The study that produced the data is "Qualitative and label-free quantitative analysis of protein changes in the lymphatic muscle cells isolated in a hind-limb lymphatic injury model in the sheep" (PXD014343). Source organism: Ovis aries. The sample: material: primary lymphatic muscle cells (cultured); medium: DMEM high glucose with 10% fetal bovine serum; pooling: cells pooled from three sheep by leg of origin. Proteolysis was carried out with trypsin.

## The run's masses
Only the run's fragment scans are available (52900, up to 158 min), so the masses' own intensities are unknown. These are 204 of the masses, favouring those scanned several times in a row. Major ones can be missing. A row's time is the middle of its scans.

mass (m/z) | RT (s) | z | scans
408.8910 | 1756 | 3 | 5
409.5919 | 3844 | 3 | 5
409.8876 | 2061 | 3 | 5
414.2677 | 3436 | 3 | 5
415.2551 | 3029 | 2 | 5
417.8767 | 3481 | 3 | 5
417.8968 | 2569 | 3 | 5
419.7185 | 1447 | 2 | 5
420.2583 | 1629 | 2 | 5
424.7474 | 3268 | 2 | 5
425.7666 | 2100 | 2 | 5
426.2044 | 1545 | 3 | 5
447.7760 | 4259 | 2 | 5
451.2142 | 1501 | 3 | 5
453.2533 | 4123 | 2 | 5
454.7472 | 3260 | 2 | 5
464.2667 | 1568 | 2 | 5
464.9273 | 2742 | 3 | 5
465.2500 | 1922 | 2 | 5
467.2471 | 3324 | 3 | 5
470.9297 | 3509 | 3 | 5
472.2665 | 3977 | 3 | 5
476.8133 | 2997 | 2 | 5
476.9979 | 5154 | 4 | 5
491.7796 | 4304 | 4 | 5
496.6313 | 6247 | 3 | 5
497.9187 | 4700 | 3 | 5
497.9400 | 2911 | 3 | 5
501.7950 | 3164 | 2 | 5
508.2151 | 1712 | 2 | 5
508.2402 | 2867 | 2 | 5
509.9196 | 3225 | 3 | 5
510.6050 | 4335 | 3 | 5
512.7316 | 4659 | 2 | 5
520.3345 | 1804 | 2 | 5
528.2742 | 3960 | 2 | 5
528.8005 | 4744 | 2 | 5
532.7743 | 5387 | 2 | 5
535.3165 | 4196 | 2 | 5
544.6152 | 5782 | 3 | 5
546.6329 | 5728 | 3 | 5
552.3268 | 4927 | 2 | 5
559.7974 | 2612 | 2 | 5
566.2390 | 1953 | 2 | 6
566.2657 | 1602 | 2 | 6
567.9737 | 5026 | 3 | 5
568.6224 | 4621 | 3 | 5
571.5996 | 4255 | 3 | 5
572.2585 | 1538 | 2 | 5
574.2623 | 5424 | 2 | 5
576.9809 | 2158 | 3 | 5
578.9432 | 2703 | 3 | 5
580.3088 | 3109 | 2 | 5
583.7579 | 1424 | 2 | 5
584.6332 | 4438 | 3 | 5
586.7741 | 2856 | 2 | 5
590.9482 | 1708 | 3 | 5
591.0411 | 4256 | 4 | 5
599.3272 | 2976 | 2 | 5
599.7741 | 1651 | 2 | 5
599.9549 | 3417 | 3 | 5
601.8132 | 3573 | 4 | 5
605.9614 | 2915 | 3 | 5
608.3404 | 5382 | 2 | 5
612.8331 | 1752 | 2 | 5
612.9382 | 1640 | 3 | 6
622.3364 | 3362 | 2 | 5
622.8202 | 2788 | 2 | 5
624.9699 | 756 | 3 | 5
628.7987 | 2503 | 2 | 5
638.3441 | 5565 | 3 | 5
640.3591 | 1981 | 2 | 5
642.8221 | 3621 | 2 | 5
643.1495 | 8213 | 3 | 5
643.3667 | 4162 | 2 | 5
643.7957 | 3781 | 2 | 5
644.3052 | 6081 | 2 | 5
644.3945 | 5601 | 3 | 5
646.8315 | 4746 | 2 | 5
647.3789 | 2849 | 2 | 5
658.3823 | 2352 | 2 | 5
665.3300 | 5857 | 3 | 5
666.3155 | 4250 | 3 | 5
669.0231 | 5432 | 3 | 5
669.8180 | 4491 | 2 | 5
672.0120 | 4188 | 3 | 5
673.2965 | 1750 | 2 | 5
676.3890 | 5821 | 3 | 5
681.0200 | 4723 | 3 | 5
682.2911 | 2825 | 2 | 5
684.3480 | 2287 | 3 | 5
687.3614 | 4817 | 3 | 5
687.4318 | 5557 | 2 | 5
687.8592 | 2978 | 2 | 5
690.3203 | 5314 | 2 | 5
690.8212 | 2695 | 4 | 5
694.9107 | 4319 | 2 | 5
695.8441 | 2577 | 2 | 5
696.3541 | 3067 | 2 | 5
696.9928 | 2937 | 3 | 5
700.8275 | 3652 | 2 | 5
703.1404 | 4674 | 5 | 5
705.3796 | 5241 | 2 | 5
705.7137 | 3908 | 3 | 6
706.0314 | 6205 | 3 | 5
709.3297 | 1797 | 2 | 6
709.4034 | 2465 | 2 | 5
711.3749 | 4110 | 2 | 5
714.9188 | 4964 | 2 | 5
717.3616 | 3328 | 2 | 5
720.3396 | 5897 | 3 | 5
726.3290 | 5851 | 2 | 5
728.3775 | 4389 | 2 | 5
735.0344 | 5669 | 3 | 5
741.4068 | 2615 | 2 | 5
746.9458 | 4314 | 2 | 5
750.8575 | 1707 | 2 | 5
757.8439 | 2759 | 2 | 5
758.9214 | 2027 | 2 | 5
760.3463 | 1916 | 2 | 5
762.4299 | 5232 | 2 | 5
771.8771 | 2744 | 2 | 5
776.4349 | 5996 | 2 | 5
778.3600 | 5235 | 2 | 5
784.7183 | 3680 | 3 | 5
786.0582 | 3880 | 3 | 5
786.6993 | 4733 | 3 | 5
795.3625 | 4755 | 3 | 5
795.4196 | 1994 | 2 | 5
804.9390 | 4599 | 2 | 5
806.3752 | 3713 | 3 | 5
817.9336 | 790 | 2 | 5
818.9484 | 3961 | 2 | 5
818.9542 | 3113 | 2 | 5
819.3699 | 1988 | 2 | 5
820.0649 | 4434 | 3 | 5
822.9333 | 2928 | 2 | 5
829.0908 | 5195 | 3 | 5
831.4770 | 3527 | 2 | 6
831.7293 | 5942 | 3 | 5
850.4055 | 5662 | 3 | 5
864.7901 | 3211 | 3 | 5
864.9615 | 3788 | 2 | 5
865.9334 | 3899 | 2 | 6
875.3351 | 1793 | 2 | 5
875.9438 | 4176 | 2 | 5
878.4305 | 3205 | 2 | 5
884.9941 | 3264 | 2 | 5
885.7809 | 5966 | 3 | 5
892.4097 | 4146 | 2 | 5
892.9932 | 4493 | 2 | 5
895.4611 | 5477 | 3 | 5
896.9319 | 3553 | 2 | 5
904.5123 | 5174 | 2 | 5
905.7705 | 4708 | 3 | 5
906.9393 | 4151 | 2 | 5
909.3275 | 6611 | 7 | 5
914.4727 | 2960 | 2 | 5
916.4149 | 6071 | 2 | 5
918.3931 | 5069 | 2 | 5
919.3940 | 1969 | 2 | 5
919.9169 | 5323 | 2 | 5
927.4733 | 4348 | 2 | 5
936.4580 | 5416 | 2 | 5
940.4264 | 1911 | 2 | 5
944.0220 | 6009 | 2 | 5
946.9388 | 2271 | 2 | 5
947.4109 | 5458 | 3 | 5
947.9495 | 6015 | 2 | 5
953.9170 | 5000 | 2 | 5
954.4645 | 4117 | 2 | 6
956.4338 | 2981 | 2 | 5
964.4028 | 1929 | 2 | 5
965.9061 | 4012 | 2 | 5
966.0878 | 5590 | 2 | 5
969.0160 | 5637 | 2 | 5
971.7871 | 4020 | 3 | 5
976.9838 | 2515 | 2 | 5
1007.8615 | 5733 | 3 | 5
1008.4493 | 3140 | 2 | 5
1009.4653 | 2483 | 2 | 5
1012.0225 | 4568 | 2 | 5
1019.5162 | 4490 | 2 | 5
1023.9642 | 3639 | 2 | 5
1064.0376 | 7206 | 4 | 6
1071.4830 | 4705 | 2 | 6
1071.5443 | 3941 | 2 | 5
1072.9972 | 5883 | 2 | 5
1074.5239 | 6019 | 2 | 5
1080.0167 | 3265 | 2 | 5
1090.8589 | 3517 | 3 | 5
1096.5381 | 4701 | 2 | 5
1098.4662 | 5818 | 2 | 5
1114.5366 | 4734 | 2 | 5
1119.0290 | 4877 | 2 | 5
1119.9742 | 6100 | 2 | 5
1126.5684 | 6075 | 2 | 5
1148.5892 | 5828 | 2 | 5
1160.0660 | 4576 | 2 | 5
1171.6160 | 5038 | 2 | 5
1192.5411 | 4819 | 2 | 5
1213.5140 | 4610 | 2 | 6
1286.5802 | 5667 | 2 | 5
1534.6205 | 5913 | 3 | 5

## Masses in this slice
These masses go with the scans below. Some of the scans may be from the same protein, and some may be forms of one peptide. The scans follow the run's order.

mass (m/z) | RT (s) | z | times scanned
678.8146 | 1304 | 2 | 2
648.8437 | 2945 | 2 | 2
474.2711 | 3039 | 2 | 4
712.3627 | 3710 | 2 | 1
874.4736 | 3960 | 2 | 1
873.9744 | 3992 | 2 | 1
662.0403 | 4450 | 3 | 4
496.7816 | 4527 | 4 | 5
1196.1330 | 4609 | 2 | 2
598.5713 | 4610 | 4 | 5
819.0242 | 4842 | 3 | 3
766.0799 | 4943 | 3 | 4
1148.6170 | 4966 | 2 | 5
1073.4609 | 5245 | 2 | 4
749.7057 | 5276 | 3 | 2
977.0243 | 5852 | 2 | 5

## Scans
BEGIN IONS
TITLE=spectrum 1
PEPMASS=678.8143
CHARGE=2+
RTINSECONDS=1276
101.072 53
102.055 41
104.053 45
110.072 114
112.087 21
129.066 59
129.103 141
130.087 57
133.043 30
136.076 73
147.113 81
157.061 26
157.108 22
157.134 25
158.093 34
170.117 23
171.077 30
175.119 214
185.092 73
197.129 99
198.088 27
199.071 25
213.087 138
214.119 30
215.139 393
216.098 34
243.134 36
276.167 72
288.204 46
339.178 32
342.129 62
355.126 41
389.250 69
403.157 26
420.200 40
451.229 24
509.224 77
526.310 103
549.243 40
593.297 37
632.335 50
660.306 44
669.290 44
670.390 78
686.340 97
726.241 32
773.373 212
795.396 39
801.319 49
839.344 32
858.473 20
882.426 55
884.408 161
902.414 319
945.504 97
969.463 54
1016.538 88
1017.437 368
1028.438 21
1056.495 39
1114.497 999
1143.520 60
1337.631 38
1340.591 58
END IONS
Proposed peptide: EIPDESC[Carbamidomethyl]HITR (99%)
Protein: Glycoprotein nmb (GPNMB, A0AC11B2W6)
Assigned peaks:
* 102.055 = a1
* 110.072 = H immonium
* 112.087 = R-17 immonium
* 133.043 = C(cam) immonium
* 157.108 = y1-18
* 158.093 = y1-17
* 175.119 = y1
* 185.092 = internal PD-28
* 213.087 = internal PD
* 215.139 = a2
* 243.134 = b2
* 276.167 = y2
* 342.129 = internal PDE
* 389.250 = y3
* 509.224 = y8(2+)
* 526.310 = y4
* 549.243 = y9-17(2+)
* 686.340 = y5
* 773.373 = y6
* 884.408 = y7-18
* 902.414 = y7
* 1017.437 = y8
* 1114.497 = y9

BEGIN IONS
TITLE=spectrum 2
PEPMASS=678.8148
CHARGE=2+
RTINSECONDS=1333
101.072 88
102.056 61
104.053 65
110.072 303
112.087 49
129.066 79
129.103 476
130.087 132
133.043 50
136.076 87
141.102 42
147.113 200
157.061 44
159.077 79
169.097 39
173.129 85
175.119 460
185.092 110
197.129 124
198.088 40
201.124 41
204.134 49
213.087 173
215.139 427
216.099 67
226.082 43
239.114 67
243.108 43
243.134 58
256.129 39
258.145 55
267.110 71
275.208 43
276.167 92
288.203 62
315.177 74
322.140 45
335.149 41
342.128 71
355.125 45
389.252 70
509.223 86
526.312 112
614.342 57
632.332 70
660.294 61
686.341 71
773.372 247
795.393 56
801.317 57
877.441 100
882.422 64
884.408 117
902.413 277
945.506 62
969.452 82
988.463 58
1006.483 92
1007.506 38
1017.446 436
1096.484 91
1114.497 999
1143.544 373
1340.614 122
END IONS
Same precursor as scan 1. Recurring here: scan 1's y3, y4, y5, y6, y7, y8, y8(2+) and y9.
Proposed peptide: EIPDESC[Carbamidomethyl]HITR (99%)
Protein: Glycoprotein nmb (GPNMB, A0AC11B2W6)
Assigned peaks:
* 102.056 = a1
* 110.072 = H immonium
* 112.087 = R-17 immonium
* 133.043 = C(cam) immonium
* 175.119 = y1
* 185.092 = internal PD-28
* 213.087 = internal PD
* 215.139 = a2
* 243.134 = b2
* 276.167 = y2
* 342.128 = internal PDE
* 389.252 = y3
* 509.223 = y8(2+)
* 526.312 = y4
* 686.341 = y5
* 773.372 = y6
* 884.408 = y7-18
* 902.413 = y7
* 1017.446 = y8
* 1096.484 = y9-18
* 1114.497 = y9

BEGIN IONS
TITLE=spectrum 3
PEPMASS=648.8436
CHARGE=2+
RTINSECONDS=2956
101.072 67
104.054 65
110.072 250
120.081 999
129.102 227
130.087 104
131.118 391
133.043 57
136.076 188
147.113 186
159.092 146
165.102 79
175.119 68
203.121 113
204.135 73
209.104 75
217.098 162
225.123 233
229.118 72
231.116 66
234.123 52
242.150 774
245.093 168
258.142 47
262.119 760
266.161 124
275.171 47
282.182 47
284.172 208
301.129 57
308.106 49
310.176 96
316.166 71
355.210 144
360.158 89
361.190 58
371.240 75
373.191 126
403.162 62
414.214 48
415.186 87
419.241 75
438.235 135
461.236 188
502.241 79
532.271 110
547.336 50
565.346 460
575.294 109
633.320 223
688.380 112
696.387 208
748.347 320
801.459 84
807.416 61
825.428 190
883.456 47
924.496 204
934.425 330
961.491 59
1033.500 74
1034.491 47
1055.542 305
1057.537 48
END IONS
Proposed peptide: LQMVEMPLAHK (99%)
Protein: Serpin H1 (JEQ12_006379, A0A836CUZ5)
Assigned peaks:
* 101.072 = Q immonium
* 104.054 = M immonium
* 110.072 = H immonium
* 129.102 = y1-18
* 130.087 = y1-17
* 147.113 = y1
* 225.123 = b2-17
* 242.150 = b2
* 266.161 = y2-18
* 282.182 = internal PLA
* 284.172 = y2
* 355.210 = y3
* 360.158 = internal MVE
* 373.191 = b3
* 419.241 = internal PLAH
* 565.346 = y5
* 696.387 = y6
* 807.416 = y7-18
* 825.428 = y7
* 924.496 = y8
* 1055.542 = y9
Probably mixed in: FNVWDTAGQEK/2 at m/z 647.81, with b2 262.119, b3 361.190, y4 461.236, y5 532.271, y6 633.320, y7 748.347, y8 934.425, y9 1033.500

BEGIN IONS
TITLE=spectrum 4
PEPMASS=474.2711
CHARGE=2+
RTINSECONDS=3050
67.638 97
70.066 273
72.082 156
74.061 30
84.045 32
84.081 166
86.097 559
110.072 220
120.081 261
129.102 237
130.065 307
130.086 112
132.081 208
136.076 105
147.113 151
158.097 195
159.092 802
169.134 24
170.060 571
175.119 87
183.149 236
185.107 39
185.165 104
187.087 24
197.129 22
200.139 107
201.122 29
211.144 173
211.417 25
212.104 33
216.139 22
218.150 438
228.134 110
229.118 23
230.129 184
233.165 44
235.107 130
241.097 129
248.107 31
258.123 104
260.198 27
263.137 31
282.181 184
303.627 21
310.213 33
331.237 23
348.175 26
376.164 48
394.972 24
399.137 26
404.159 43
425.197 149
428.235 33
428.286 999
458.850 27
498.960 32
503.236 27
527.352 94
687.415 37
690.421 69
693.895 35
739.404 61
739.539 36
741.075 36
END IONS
Proposed peptide: WAYVPIAK (99%)
Protein: Glycoprotein nmb (GPNMB, A0AC11B2W6)
Assigned peaks:
* 70.066 = P immonium
* 72.082 = V immonium
* 84.081 = K-17 immonium
* 86.097 = L/I immonium
* 129.102 = y1-18
* 130.086 = y1-17
* 136.076 = Y immonium
* 147.113 = y1
* 159.092 = W immonium
* 169.134 = internal VP-28
* 183.149 = internal PI-28
* 197.129 = internal VP
* 200.139 = y2-18
* 201.122 = y2-17
* 211.144 = internal PI
* 218.150 = y2
* 230.129 = a2
* 235.107 = internal AY
* 258.123 = b2
* 263.137 = internal YV
* 282.181 = internal PIA
* 310.213 = internal VPI
* 331.237 = y3
* 428.286 = y4
* 527.352 = y5
* 690.421 = y6

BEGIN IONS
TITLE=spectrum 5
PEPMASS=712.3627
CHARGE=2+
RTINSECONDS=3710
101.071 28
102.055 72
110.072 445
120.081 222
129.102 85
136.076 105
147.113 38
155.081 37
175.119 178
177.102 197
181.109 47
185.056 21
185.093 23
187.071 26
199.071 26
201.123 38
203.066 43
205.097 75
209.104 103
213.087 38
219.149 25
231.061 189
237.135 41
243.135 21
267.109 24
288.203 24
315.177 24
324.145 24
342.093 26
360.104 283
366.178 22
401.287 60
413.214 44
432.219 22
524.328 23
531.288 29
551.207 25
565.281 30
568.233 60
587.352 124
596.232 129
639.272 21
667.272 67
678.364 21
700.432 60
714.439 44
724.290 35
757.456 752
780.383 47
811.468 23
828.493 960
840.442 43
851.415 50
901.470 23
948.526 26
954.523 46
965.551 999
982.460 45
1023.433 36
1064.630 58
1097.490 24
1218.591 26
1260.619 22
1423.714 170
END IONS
Proposed peptide: DDEVHAGLGELLR (99%)
Protein: Serpin H1 (JEQ12_006379, A0A836CUZ5)
Assigned peaks:
* 102.055 = E immonium
* 110.072 = H immonium
* 175.119 = y1
* 181.109 = internal HA-28
* 187.071 = internal GE
* 203.066 = a2
* 209.104 = internal HA
* 231.061 = b2
* 237.135 = internal VH
* 243.135 = internal EL
* 288.203 = y2
* 342.093 = b3-18
* 360.104 = b3
* 366.178 = internal EVH
* 401.287 = y3
* 568.233 = a5
* 587.352 = y5
* 596.232 = b5
* 639.272 = a6
* 667.272 = b6
* 700.432 = y6
* 724.290 = b7
* 757.456 = y7
* 811.468 = y8-17
* 828.493 = y8
* 948.526 = y9-17
* 965.551 = y9
* 1023.433 = b10
* 1064.630 = y10
* 1423.714 = parent

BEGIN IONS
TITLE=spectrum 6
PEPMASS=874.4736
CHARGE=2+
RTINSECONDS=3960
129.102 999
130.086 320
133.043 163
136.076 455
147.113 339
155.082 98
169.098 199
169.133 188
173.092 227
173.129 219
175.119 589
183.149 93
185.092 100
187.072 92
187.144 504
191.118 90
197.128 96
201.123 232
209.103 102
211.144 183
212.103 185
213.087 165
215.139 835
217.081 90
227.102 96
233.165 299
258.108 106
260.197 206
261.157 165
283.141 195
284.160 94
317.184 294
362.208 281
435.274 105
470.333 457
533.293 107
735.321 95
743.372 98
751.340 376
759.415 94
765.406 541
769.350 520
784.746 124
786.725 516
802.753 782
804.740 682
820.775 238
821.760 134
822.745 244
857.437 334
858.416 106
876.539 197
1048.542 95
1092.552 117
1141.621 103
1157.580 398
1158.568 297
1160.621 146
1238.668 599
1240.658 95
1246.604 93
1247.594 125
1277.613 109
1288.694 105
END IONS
Proposed peptide: TLFFPGNQEKDPLLK as its M+1 isotope (99%)
Protein: Glycoprotein nmb (GPNMB, A0AC11B2W6)
Assigned peaks:
* 129.102 = y1-18
* 130.086 = y1-17
* 147.113 = y1
* 187.144 = a2
* 197.128 = b2-18
* 215.139 = b2
* 260.197 = y2
* 362.208 = b3
* 470.333 = y4
* 1141.621 = y10
* 1238.668 = y11
* 1277.613 = b11

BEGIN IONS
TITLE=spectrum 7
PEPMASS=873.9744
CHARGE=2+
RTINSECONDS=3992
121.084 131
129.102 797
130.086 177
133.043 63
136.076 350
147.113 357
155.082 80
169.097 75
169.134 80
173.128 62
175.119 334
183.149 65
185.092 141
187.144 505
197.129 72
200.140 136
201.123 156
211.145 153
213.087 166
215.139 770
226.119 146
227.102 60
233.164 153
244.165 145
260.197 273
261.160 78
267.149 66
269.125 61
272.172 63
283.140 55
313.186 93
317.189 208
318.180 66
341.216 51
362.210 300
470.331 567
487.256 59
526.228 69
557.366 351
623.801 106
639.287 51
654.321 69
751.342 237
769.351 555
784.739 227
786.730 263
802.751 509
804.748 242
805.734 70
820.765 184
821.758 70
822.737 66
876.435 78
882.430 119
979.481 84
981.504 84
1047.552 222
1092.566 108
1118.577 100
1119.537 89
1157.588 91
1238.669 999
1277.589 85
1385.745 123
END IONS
Proposed peptide: TLFFPGNQEKDPLLK (90%)
Protein: Glycoprotein nmb (GPNMB, A0AC11B2W6)
Assigned peaks:
* 129.102 = y1-18
* 130.086 = y1-17
* 147.113 = y1
* 187.144 = a2
* 197.129 = b2-18
* 215.139 = b2
* 260.197 = y2
* 269.125 = internal PGN
* 362.210 = b3
* 470.331 = y4
* 526.228 = internal PGNQE
* 654.321 = internal PGNQEK
* 1238.669 = y11
* 1385.745 = y12

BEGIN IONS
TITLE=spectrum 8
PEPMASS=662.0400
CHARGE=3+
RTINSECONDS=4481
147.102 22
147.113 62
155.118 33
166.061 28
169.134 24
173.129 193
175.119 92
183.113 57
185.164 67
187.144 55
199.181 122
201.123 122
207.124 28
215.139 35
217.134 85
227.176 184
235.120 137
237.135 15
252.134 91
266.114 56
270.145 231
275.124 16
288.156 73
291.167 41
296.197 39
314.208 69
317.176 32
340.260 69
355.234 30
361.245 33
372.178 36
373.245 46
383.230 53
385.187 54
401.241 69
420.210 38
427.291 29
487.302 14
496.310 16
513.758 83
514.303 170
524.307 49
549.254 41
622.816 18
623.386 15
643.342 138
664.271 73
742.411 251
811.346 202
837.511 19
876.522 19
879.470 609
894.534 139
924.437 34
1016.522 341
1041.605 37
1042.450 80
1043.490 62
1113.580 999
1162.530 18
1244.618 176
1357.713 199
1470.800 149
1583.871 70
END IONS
Proposed peptide: LSSLIIIMPHHVEPLER (99%)
Protein: Serpin H1 (JEQ12_006379, A0A836CUZ5)
Assigned peaks:
* 173.129 = a2
* 175.119 = y1
* 183.113 = b2-18
* 199.181 = internal LI-28
* 201.123 = b2
* 207.124 = internal PH-28
* 227.176 = internal LI
* 235.120 = internal PH
* 237.135 = internal HV
* 270.145 = b3-18
* 275.124 = internal HH
* 288.156 = b3
* 296.197 = internal SLI-18
* 314.208 = internal SLI
* 340.260 = internal LII
* 372.178 = internal PHH
* 373.245 = a4
* 383.230 = b4-18
* 401.241 = b4
* 427.291 = internal SLII
* 496.310 = b5-18
* 514.303 = y4
* 622.816 = y10(2+)
* 643.342 = y5
* 742.411 = y6
* 879.470 = y7
* 1016.522 = y8
* 1113.580 = y9
* 1244.618 = y10
* 1357.713 = y11
* 1470.800 = b13
* 1583.871 = y13

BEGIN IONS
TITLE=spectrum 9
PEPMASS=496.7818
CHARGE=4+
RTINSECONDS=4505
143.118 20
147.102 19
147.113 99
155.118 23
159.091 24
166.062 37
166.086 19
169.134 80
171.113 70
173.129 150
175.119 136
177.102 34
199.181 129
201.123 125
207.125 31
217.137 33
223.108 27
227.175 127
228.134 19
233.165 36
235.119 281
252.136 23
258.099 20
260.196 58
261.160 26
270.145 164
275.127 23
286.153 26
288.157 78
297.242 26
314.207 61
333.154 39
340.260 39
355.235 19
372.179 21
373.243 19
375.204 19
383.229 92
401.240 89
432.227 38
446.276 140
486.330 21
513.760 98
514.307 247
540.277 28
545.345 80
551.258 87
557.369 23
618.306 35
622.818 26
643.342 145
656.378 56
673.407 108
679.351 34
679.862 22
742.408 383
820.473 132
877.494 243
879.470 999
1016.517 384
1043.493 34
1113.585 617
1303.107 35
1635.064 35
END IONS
The same neutral mass as scan 8, at another charge and at about the same time. The peaks in common include that scan's y1, y4, y5, y6, y7, y8, y9 and y10(2+).
Proposed peptide: LSSLIIIMPHHVEPLER (99%)
Protein: Serpin H1 (JEQ12_006379, A0A836CUZ5)
Assigned peaks:
* 173.129 = a2
* 175.119 = y1
* 199.181 = internal LI-28
* 201.123 = b2
* 207.125 = internal PH-28
* 227.175 = internal LI
* 235.119 = internal PH
* 270.145 = b3-18
* 275.127 = internal HH
* 286.153 = y2-18
* 288.157 = b3
* 314.207 = internal SLI
* 340.260 = internal LII
* 372.179 = internal PHH
* 373.243 = a4
* 383.229 = b4-18
* 401.240 = b4
* 514.307 = y4
* 622.818 = y10(2+)
* 643.342 = y5
* 679.351 = y11(2+)
* 742.408 = y6
* 879.470 = y7
* 1016.517 = y8
* 1113.585 = y9

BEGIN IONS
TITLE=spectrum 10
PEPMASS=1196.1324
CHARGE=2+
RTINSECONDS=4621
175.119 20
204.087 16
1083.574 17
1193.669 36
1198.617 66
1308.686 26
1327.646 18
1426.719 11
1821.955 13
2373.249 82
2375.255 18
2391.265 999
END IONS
Compared with scan 5, the neutral mass is about 967.54 Da heavier. The peaks in common include scan 5's y1. Shifted by that mass: that scan's b2 to 1198.617 (b11 here), b3 to 1327.646 (b12 here).
Proposed peptide: AVLSAEQLRDDEVHAGLGELLR (60%)
Protein: Serpin H1 (JEQ12_006379, A0A836CUZ5), if the peptide is right
Assigned peaks:
* 175.119 = y1
* 1083.574 = b10
* 1193.669 = y11
* 1198.617 = b11
* 1308.686 = y12
* 1327.646 = b12
* 1426.719 = b13
* 2391.265 = parent

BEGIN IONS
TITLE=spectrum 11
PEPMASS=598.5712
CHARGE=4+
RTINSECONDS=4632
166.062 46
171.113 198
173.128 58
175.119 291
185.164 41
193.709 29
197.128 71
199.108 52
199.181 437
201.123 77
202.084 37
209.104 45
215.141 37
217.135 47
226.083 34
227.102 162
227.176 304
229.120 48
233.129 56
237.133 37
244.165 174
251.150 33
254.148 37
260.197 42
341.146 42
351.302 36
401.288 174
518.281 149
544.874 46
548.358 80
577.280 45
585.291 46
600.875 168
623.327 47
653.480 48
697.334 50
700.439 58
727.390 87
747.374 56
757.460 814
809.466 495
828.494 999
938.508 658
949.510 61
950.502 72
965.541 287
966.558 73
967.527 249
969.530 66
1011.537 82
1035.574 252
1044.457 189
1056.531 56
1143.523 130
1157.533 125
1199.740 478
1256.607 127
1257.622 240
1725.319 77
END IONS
Against scan 5, this peptide measures about 967.54 Da heavier. Recurring here: scan 5's y1, y3, y6, y7 and y8.
Proposed peptide: AVLSAEQLRDDEVHAGLGELLR (90%)
Protein: Serpin H1 (JEQ12_006379, A0A836CUZ5)
Assigned peaks:
* 171.113 = b2
* 175.119 = y1
* 401.288 = y3
* 700.439 = y6
* 757.460 = y7
* 828.494 = y8

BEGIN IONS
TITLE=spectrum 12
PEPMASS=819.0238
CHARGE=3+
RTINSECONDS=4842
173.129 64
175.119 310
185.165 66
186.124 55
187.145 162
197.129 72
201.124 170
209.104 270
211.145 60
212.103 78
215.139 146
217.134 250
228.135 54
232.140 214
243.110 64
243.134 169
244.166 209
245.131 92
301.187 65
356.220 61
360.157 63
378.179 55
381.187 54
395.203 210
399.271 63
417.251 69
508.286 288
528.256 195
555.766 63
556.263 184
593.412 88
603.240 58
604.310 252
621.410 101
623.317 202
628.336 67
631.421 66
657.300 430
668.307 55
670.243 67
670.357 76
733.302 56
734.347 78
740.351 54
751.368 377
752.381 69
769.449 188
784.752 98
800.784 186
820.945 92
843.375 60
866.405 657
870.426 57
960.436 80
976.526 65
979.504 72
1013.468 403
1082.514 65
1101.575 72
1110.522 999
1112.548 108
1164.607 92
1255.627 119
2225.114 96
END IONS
Proposed peptide: HATAFEWDTDGNPFDQDIYGR (99%)
Protein: Serpin H1 (JEQ12_006379, A0A836CUZ5)
Assigned peaks:
* 175.119 = y1
* 209.104 = b2
* 212.103 = internal NP
* 232.140 = y2
* 360.157 = internal PFD
* 378.179 = y3-17
* 381.187 = b4
* 395.203 = y3
* 508.286 = y4
* 528.256 = b5
* 555.766 = y9(2+)
* 603.240 = internal PFDQD
* 623.317 = y5
* 657.300 = b6
* 734.347 = y6-17
* 751.368 = y6
* 843.375 = b7
* 866.405 = y7
* 1013.468 = y8
* 1110.522 = y9

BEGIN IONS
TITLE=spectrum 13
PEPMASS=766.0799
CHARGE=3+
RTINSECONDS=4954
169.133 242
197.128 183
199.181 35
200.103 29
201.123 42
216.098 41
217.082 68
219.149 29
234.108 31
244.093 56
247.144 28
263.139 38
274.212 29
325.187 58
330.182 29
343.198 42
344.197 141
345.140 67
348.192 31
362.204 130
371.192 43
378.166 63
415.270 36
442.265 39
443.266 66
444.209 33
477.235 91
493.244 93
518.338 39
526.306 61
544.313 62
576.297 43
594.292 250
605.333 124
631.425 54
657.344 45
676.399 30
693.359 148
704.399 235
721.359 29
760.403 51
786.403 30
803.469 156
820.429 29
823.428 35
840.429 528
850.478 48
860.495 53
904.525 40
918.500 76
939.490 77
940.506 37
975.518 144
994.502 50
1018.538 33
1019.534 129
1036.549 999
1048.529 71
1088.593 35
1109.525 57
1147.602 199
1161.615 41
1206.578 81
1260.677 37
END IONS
Proposed peptide: VKDVYVVTDQIPVFVTMSQK (99%)
Protein: Glycoprotein nmb (GPNMB, A0AC11B2W6)
Assigned peaks:
* 169.133 = internal PV-28
* 197.128 = internal PV
* 201.123 = internal VT
* 216.098 = internal SQ
* 217.082 = internal TD
* 219.149 = internal VF-28
* 244.093 = internal DQ
* 247.144 = internal VF
* 263.139 = internal VY
* 325.187 = b3-18
* 330.182 = internal FVT-18
* 343.198 = b3
* 344.197 = y3-18
* 345.140 = internal TDQ
* 348.192 = internal FVT
* 362.204 = y3
* 378.166 = internal DVY
* 442.265 = b4
* 443.266 = internal PVFV
* 444.209 = internal VTDQ
* 477.235 = internal DVYV
* 493.244 = y4
* 544.313 = internal PVFVT
* 594.292 = y5
* 605.333 = b5
* 676.399 = a6
* 693.359 = y6
* 704.399 = b6
* 760.403 = parent-17(3+)
* 803.469 = b7
* 840.429 = y7
* 904.525 = b8
* 939.490 = y8
* 1018.538 = y9-18
* 1019.534 = b9
* 1036.549 = y9
* 1147.602 = b10
* 1260.677 = b11

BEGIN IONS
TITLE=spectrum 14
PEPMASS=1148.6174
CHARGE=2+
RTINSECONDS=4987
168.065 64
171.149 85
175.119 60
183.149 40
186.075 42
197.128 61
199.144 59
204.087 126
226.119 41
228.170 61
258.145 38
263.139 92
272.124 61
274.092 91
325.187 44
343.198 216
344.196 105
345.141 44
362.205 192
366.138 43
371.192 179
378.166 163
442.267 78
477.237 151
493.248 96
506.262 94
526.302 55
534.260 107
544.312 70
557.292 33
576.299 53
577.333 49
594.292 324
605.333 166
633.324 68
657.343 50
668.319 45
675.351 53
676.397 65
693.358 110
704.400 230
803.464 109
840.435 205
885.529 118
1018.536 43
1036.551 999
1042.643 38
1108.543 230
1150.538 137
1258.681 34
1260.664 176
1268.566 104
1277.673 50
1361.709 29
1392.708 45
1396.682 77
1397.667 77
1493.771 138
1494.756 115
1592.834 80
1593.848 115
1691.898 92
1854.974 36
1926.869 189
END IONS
Same neutral mass as scan 13, at another charge. Recurring here: that scan's b7, b11, y3, y4, y5, y6, y7 and y9.
Proposed peptide: VKDVYVVTDQIPVFVTMSQK (99%)
Protein: Glycoprotein nmb (GPNMB, A0AC11B2W6)
Assigned peaks:
* 171.149 = internal VV-28
* 197.128 = internal PV
* 199.144 = internal VV
* 228.170 = b2
* 258.145 = y2-17
* 263.139 = internal VY
* 325.187 = b3-18
* 343.198 = b3
* 344.196 = y3-18
* 345.141 = internal TDQ
* 362.205 = y3
* 378.166 = internal DVY
* 442.267 = b4
* 477.237 = internal DVYV
* 493.248 = y4
* 506.262 = internal KDVY
* 544.312 = internal PVFVT
* 577.333 = a5
* 594.292 = y5
* 605.333 = b5
* 675.351 = y6-18
* 693.358 = y6
* 704.400 = b6
* 803.464 = b7
* 840.435 = y7
* 1018.536 = y9-18
* 1036.551 = y9
* 1260.664 = b11
* 1277.673 = y11
* 1392.708 = y12
* 1493.771 = y13
* 1592.834 = y14
* 1593.848 = y14 M+1
* 1691.898 = y15
* 1854.974 = y16

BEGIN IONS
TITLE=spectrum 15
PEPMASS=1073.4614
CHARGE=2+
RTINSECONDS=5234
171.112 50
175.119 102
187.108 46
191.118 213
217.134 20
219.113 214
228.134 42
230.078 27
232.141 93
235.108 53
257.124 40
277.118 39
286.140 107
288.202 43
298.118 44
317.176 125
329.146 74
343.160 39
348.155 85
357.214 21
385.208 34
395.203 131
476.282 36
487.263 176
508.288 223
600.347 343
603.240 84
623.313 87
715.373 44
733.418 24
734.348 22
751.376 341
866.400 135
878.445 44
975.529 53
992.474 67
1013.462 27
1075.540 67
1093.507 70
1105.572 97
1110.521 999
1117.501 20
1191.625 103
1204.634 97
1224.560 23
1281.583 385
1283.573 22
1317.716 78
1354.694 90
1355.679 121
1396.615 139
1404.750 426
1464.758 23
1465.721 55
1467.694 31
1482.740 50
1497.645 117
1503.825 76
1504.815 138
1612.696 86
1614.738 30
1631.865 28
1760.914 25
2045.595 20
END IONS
Compared with scan 12, the neutral mass is about 309.14 Da lighter. The peaks in common include that scan's y2, y3, y4, y5, y6, y7, y8 and y9. Shifted by that mass: scan 12's b5 to 219.113 (b2 here), b6 to 348.155 (b3 here).
Proposed peptide: AFEWDTDGNPFDQDIYGR (99%)
Protein: Serpin H1 (JEQ12_006379, A0A836CUZ5)
Assigned peaks:
* 175.119 = y1
* 191.118 = a2
* 219.113 = b2
* 232.141 = y2
* 277.118 = internal FE
* 348.155 = b3
* 395.203 = y3
* 508.288 = y4
* 603.240 = internal PFDQD
* 623.313 = y5
* 734.348 = y6-17
* 751.376 = y6
* 866.400 = y7
* 1013.462 = y8
* 1093.507 = y9-17
* 1110.521 = y9
* 1224.560 = y10
* 1281.583 = y11
* 1396.615 = y12
* 1497.645 = y13
* 1612.696 = y14

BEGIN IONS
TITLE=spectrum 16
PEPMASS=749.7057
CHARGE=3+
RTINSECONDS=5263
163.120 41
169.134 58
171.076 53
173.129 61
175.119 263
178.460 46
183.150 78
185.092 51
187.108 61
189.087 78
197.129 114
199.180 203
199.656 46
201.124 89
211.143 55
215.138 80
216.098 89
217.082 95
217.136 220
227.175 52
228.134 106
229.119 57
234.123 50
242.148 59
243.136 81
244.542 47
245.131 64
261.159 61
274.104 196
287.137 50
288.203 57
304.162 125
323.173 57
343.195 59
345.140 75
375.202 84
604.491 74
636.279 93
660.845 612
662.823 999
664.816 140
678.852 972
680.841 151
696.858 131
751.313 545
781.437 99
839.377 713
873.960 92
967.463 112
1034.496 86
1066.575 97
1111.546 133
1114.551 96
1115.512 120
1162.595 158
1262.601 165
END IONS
Proposed peptide: TDGALLVNAMFFKPHWDER (90%)
Protein: Serpin H1 (JEQ12_006379, A0A836CUZ5)
Assigned peaks:
* 175.119 = y1
* 189.087 = a2
* 217.082 = b2
* 242.148 = internal GAL
* 274.104 = b3
* 287.137 = y2-17
* 304.162 = y2
* 345.140 = b4
* 839.377 = y6
* 967.463 = y7
* 1114.551 = y8

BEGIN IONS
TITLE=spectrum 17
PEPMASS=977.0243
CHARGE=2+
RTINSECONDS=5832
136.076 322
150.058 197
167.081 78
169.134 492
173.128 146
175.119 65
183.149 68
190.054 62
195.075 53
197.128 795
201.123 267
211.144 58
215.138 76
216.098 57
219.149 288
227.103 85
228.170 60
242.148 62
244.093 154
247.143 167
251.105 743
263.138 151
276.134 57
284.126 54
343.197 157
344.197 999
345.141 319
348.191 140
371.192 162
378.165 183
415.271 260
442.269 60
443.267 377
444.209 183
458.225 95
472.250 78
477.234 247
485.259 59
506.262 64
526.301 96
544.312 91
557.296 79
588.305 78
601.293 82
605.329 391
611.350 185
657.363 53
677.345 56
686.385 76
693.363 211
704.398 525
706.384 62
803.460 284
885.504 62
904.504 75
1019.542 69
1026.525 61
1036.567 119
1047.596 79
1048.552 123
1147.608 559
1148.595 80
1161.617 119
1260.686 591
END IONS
Compared with scan 13, this peptide measures about 343.18 Da lighter. The peaks in common include that scan's b4, b5, b6, b7, b8, b9, b10 and b11. Shifted by that mass: scan 13's y4 to 150.058 (y1 here), y5 to 251.105 (y2 here), y9 to 693.363 (y6 here).
Proposed peptide: VKDVYVVTDQIPVFVTM (99%)
Protein: Glycoprotein nmb (GPNMB, A0AC11B2W6)
Assigned peaks:
* 136.076 = Y immonium
* 150.058 = y1
* 211.144 = b2-17
* 228.170 = b2
* 251.105 = y2
* 343.197 = b3
* 344.197 = internal PVF
* 345.141 = internal TDQ
* 348.191 = internal FVT
* 378.165 = internal DVY
* 442.269 = b4
* 443.267 = internal PVFV
* 444.209 = internal VTDQ
* 458.225 = internal TDQI
* 477.234 = internal DVYV
* 506.262 = internal KDVY
* 544.312 = internal PVFVT
* 588.305 = b5-17
* 605.329 = b5
* 686.385 = b6-18
* 693.363 = y6
* 704.398 = b6
* 803.460 = b7
* 904.504 = b8
* 1019.542 = b9
* 1147.608 = b10
* 1260.686 = b11

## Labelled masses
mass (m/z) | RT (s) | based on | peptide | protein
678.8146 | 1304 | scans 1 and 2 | EIPDESC[Carbamidomethyl]HITR | GPNMB
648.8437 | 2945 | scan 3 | LQMVEMPLAHK | Serpin H1 (A0A836CUZ5)
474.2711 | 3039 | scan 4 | WAYVPIAK | GPNMB
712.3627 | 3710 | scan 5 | DDEVHAGLGELLR | Serpin H1 (A0A836CUZ5)
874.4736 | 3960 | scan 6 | TLFFPGNQEKDPLLK as its M+1 isotope | GPNMB
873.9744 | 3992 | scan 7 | TLFFPGNQEKDPLLK | GPNMB
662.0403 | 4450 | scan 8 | LSSLIIIMPHHVEPLER | Serpin H1 (A0A836CUZ5)
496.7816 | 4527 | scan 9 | LSSLIIIMPHHVEPLER | Serpin H1 (A0A836CUZ5)
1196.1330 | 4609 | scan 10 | AVLSAEQLRDDEVHAGLGELLR (uncertain) | Serpin H1 (A0A836CUZ5), if the peptide is right
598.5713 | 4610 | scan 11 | AVLSAEQLRDDEVHAGLGELLR | Serpin H1 (A0A836CUZ5)
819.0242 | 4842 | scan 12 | HATAFEWDTDGNPFDQDIYGR | Serpin H1 (A0A836CUZ5)
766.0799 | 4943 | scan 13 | VKDVYVVTDQIPVFVTMSQK | GPNMB
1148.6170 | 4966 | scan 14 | VKDVYVVTDQIPVFVTMSQK | GPNMB
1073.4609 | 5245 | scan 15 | AFEWDTDGNPFDQDIYGR | Serpin H1 (A0A836CUZ5)
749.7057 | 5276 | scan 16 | TDGALLVNAMFFKPHWDER | Serpin H1 (A0A836CUZ5)
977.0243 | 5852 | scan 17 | VKDVYVVTDQIPVFVTM | GPNMB

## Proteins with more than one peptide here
- Scans 1, 2, 4, 6, 7, 13, 14 and 17: 5 peptides of Glycoprotein nmb (GPNMB, A0AC11B2W6). These scans cover residues 215-242, 346-356 and 535-549 of its 555 residues.
- Scans 3, 5, 8, 9, 11, 12, 15 and 16: 7 peptides of Serpin H1 (JEQ12_006379, A0A836CUZ5). These scans cover residues 213-234, 313-331, 371-398 and 471-491 of its 536 residues. Scan 10 may belong here too.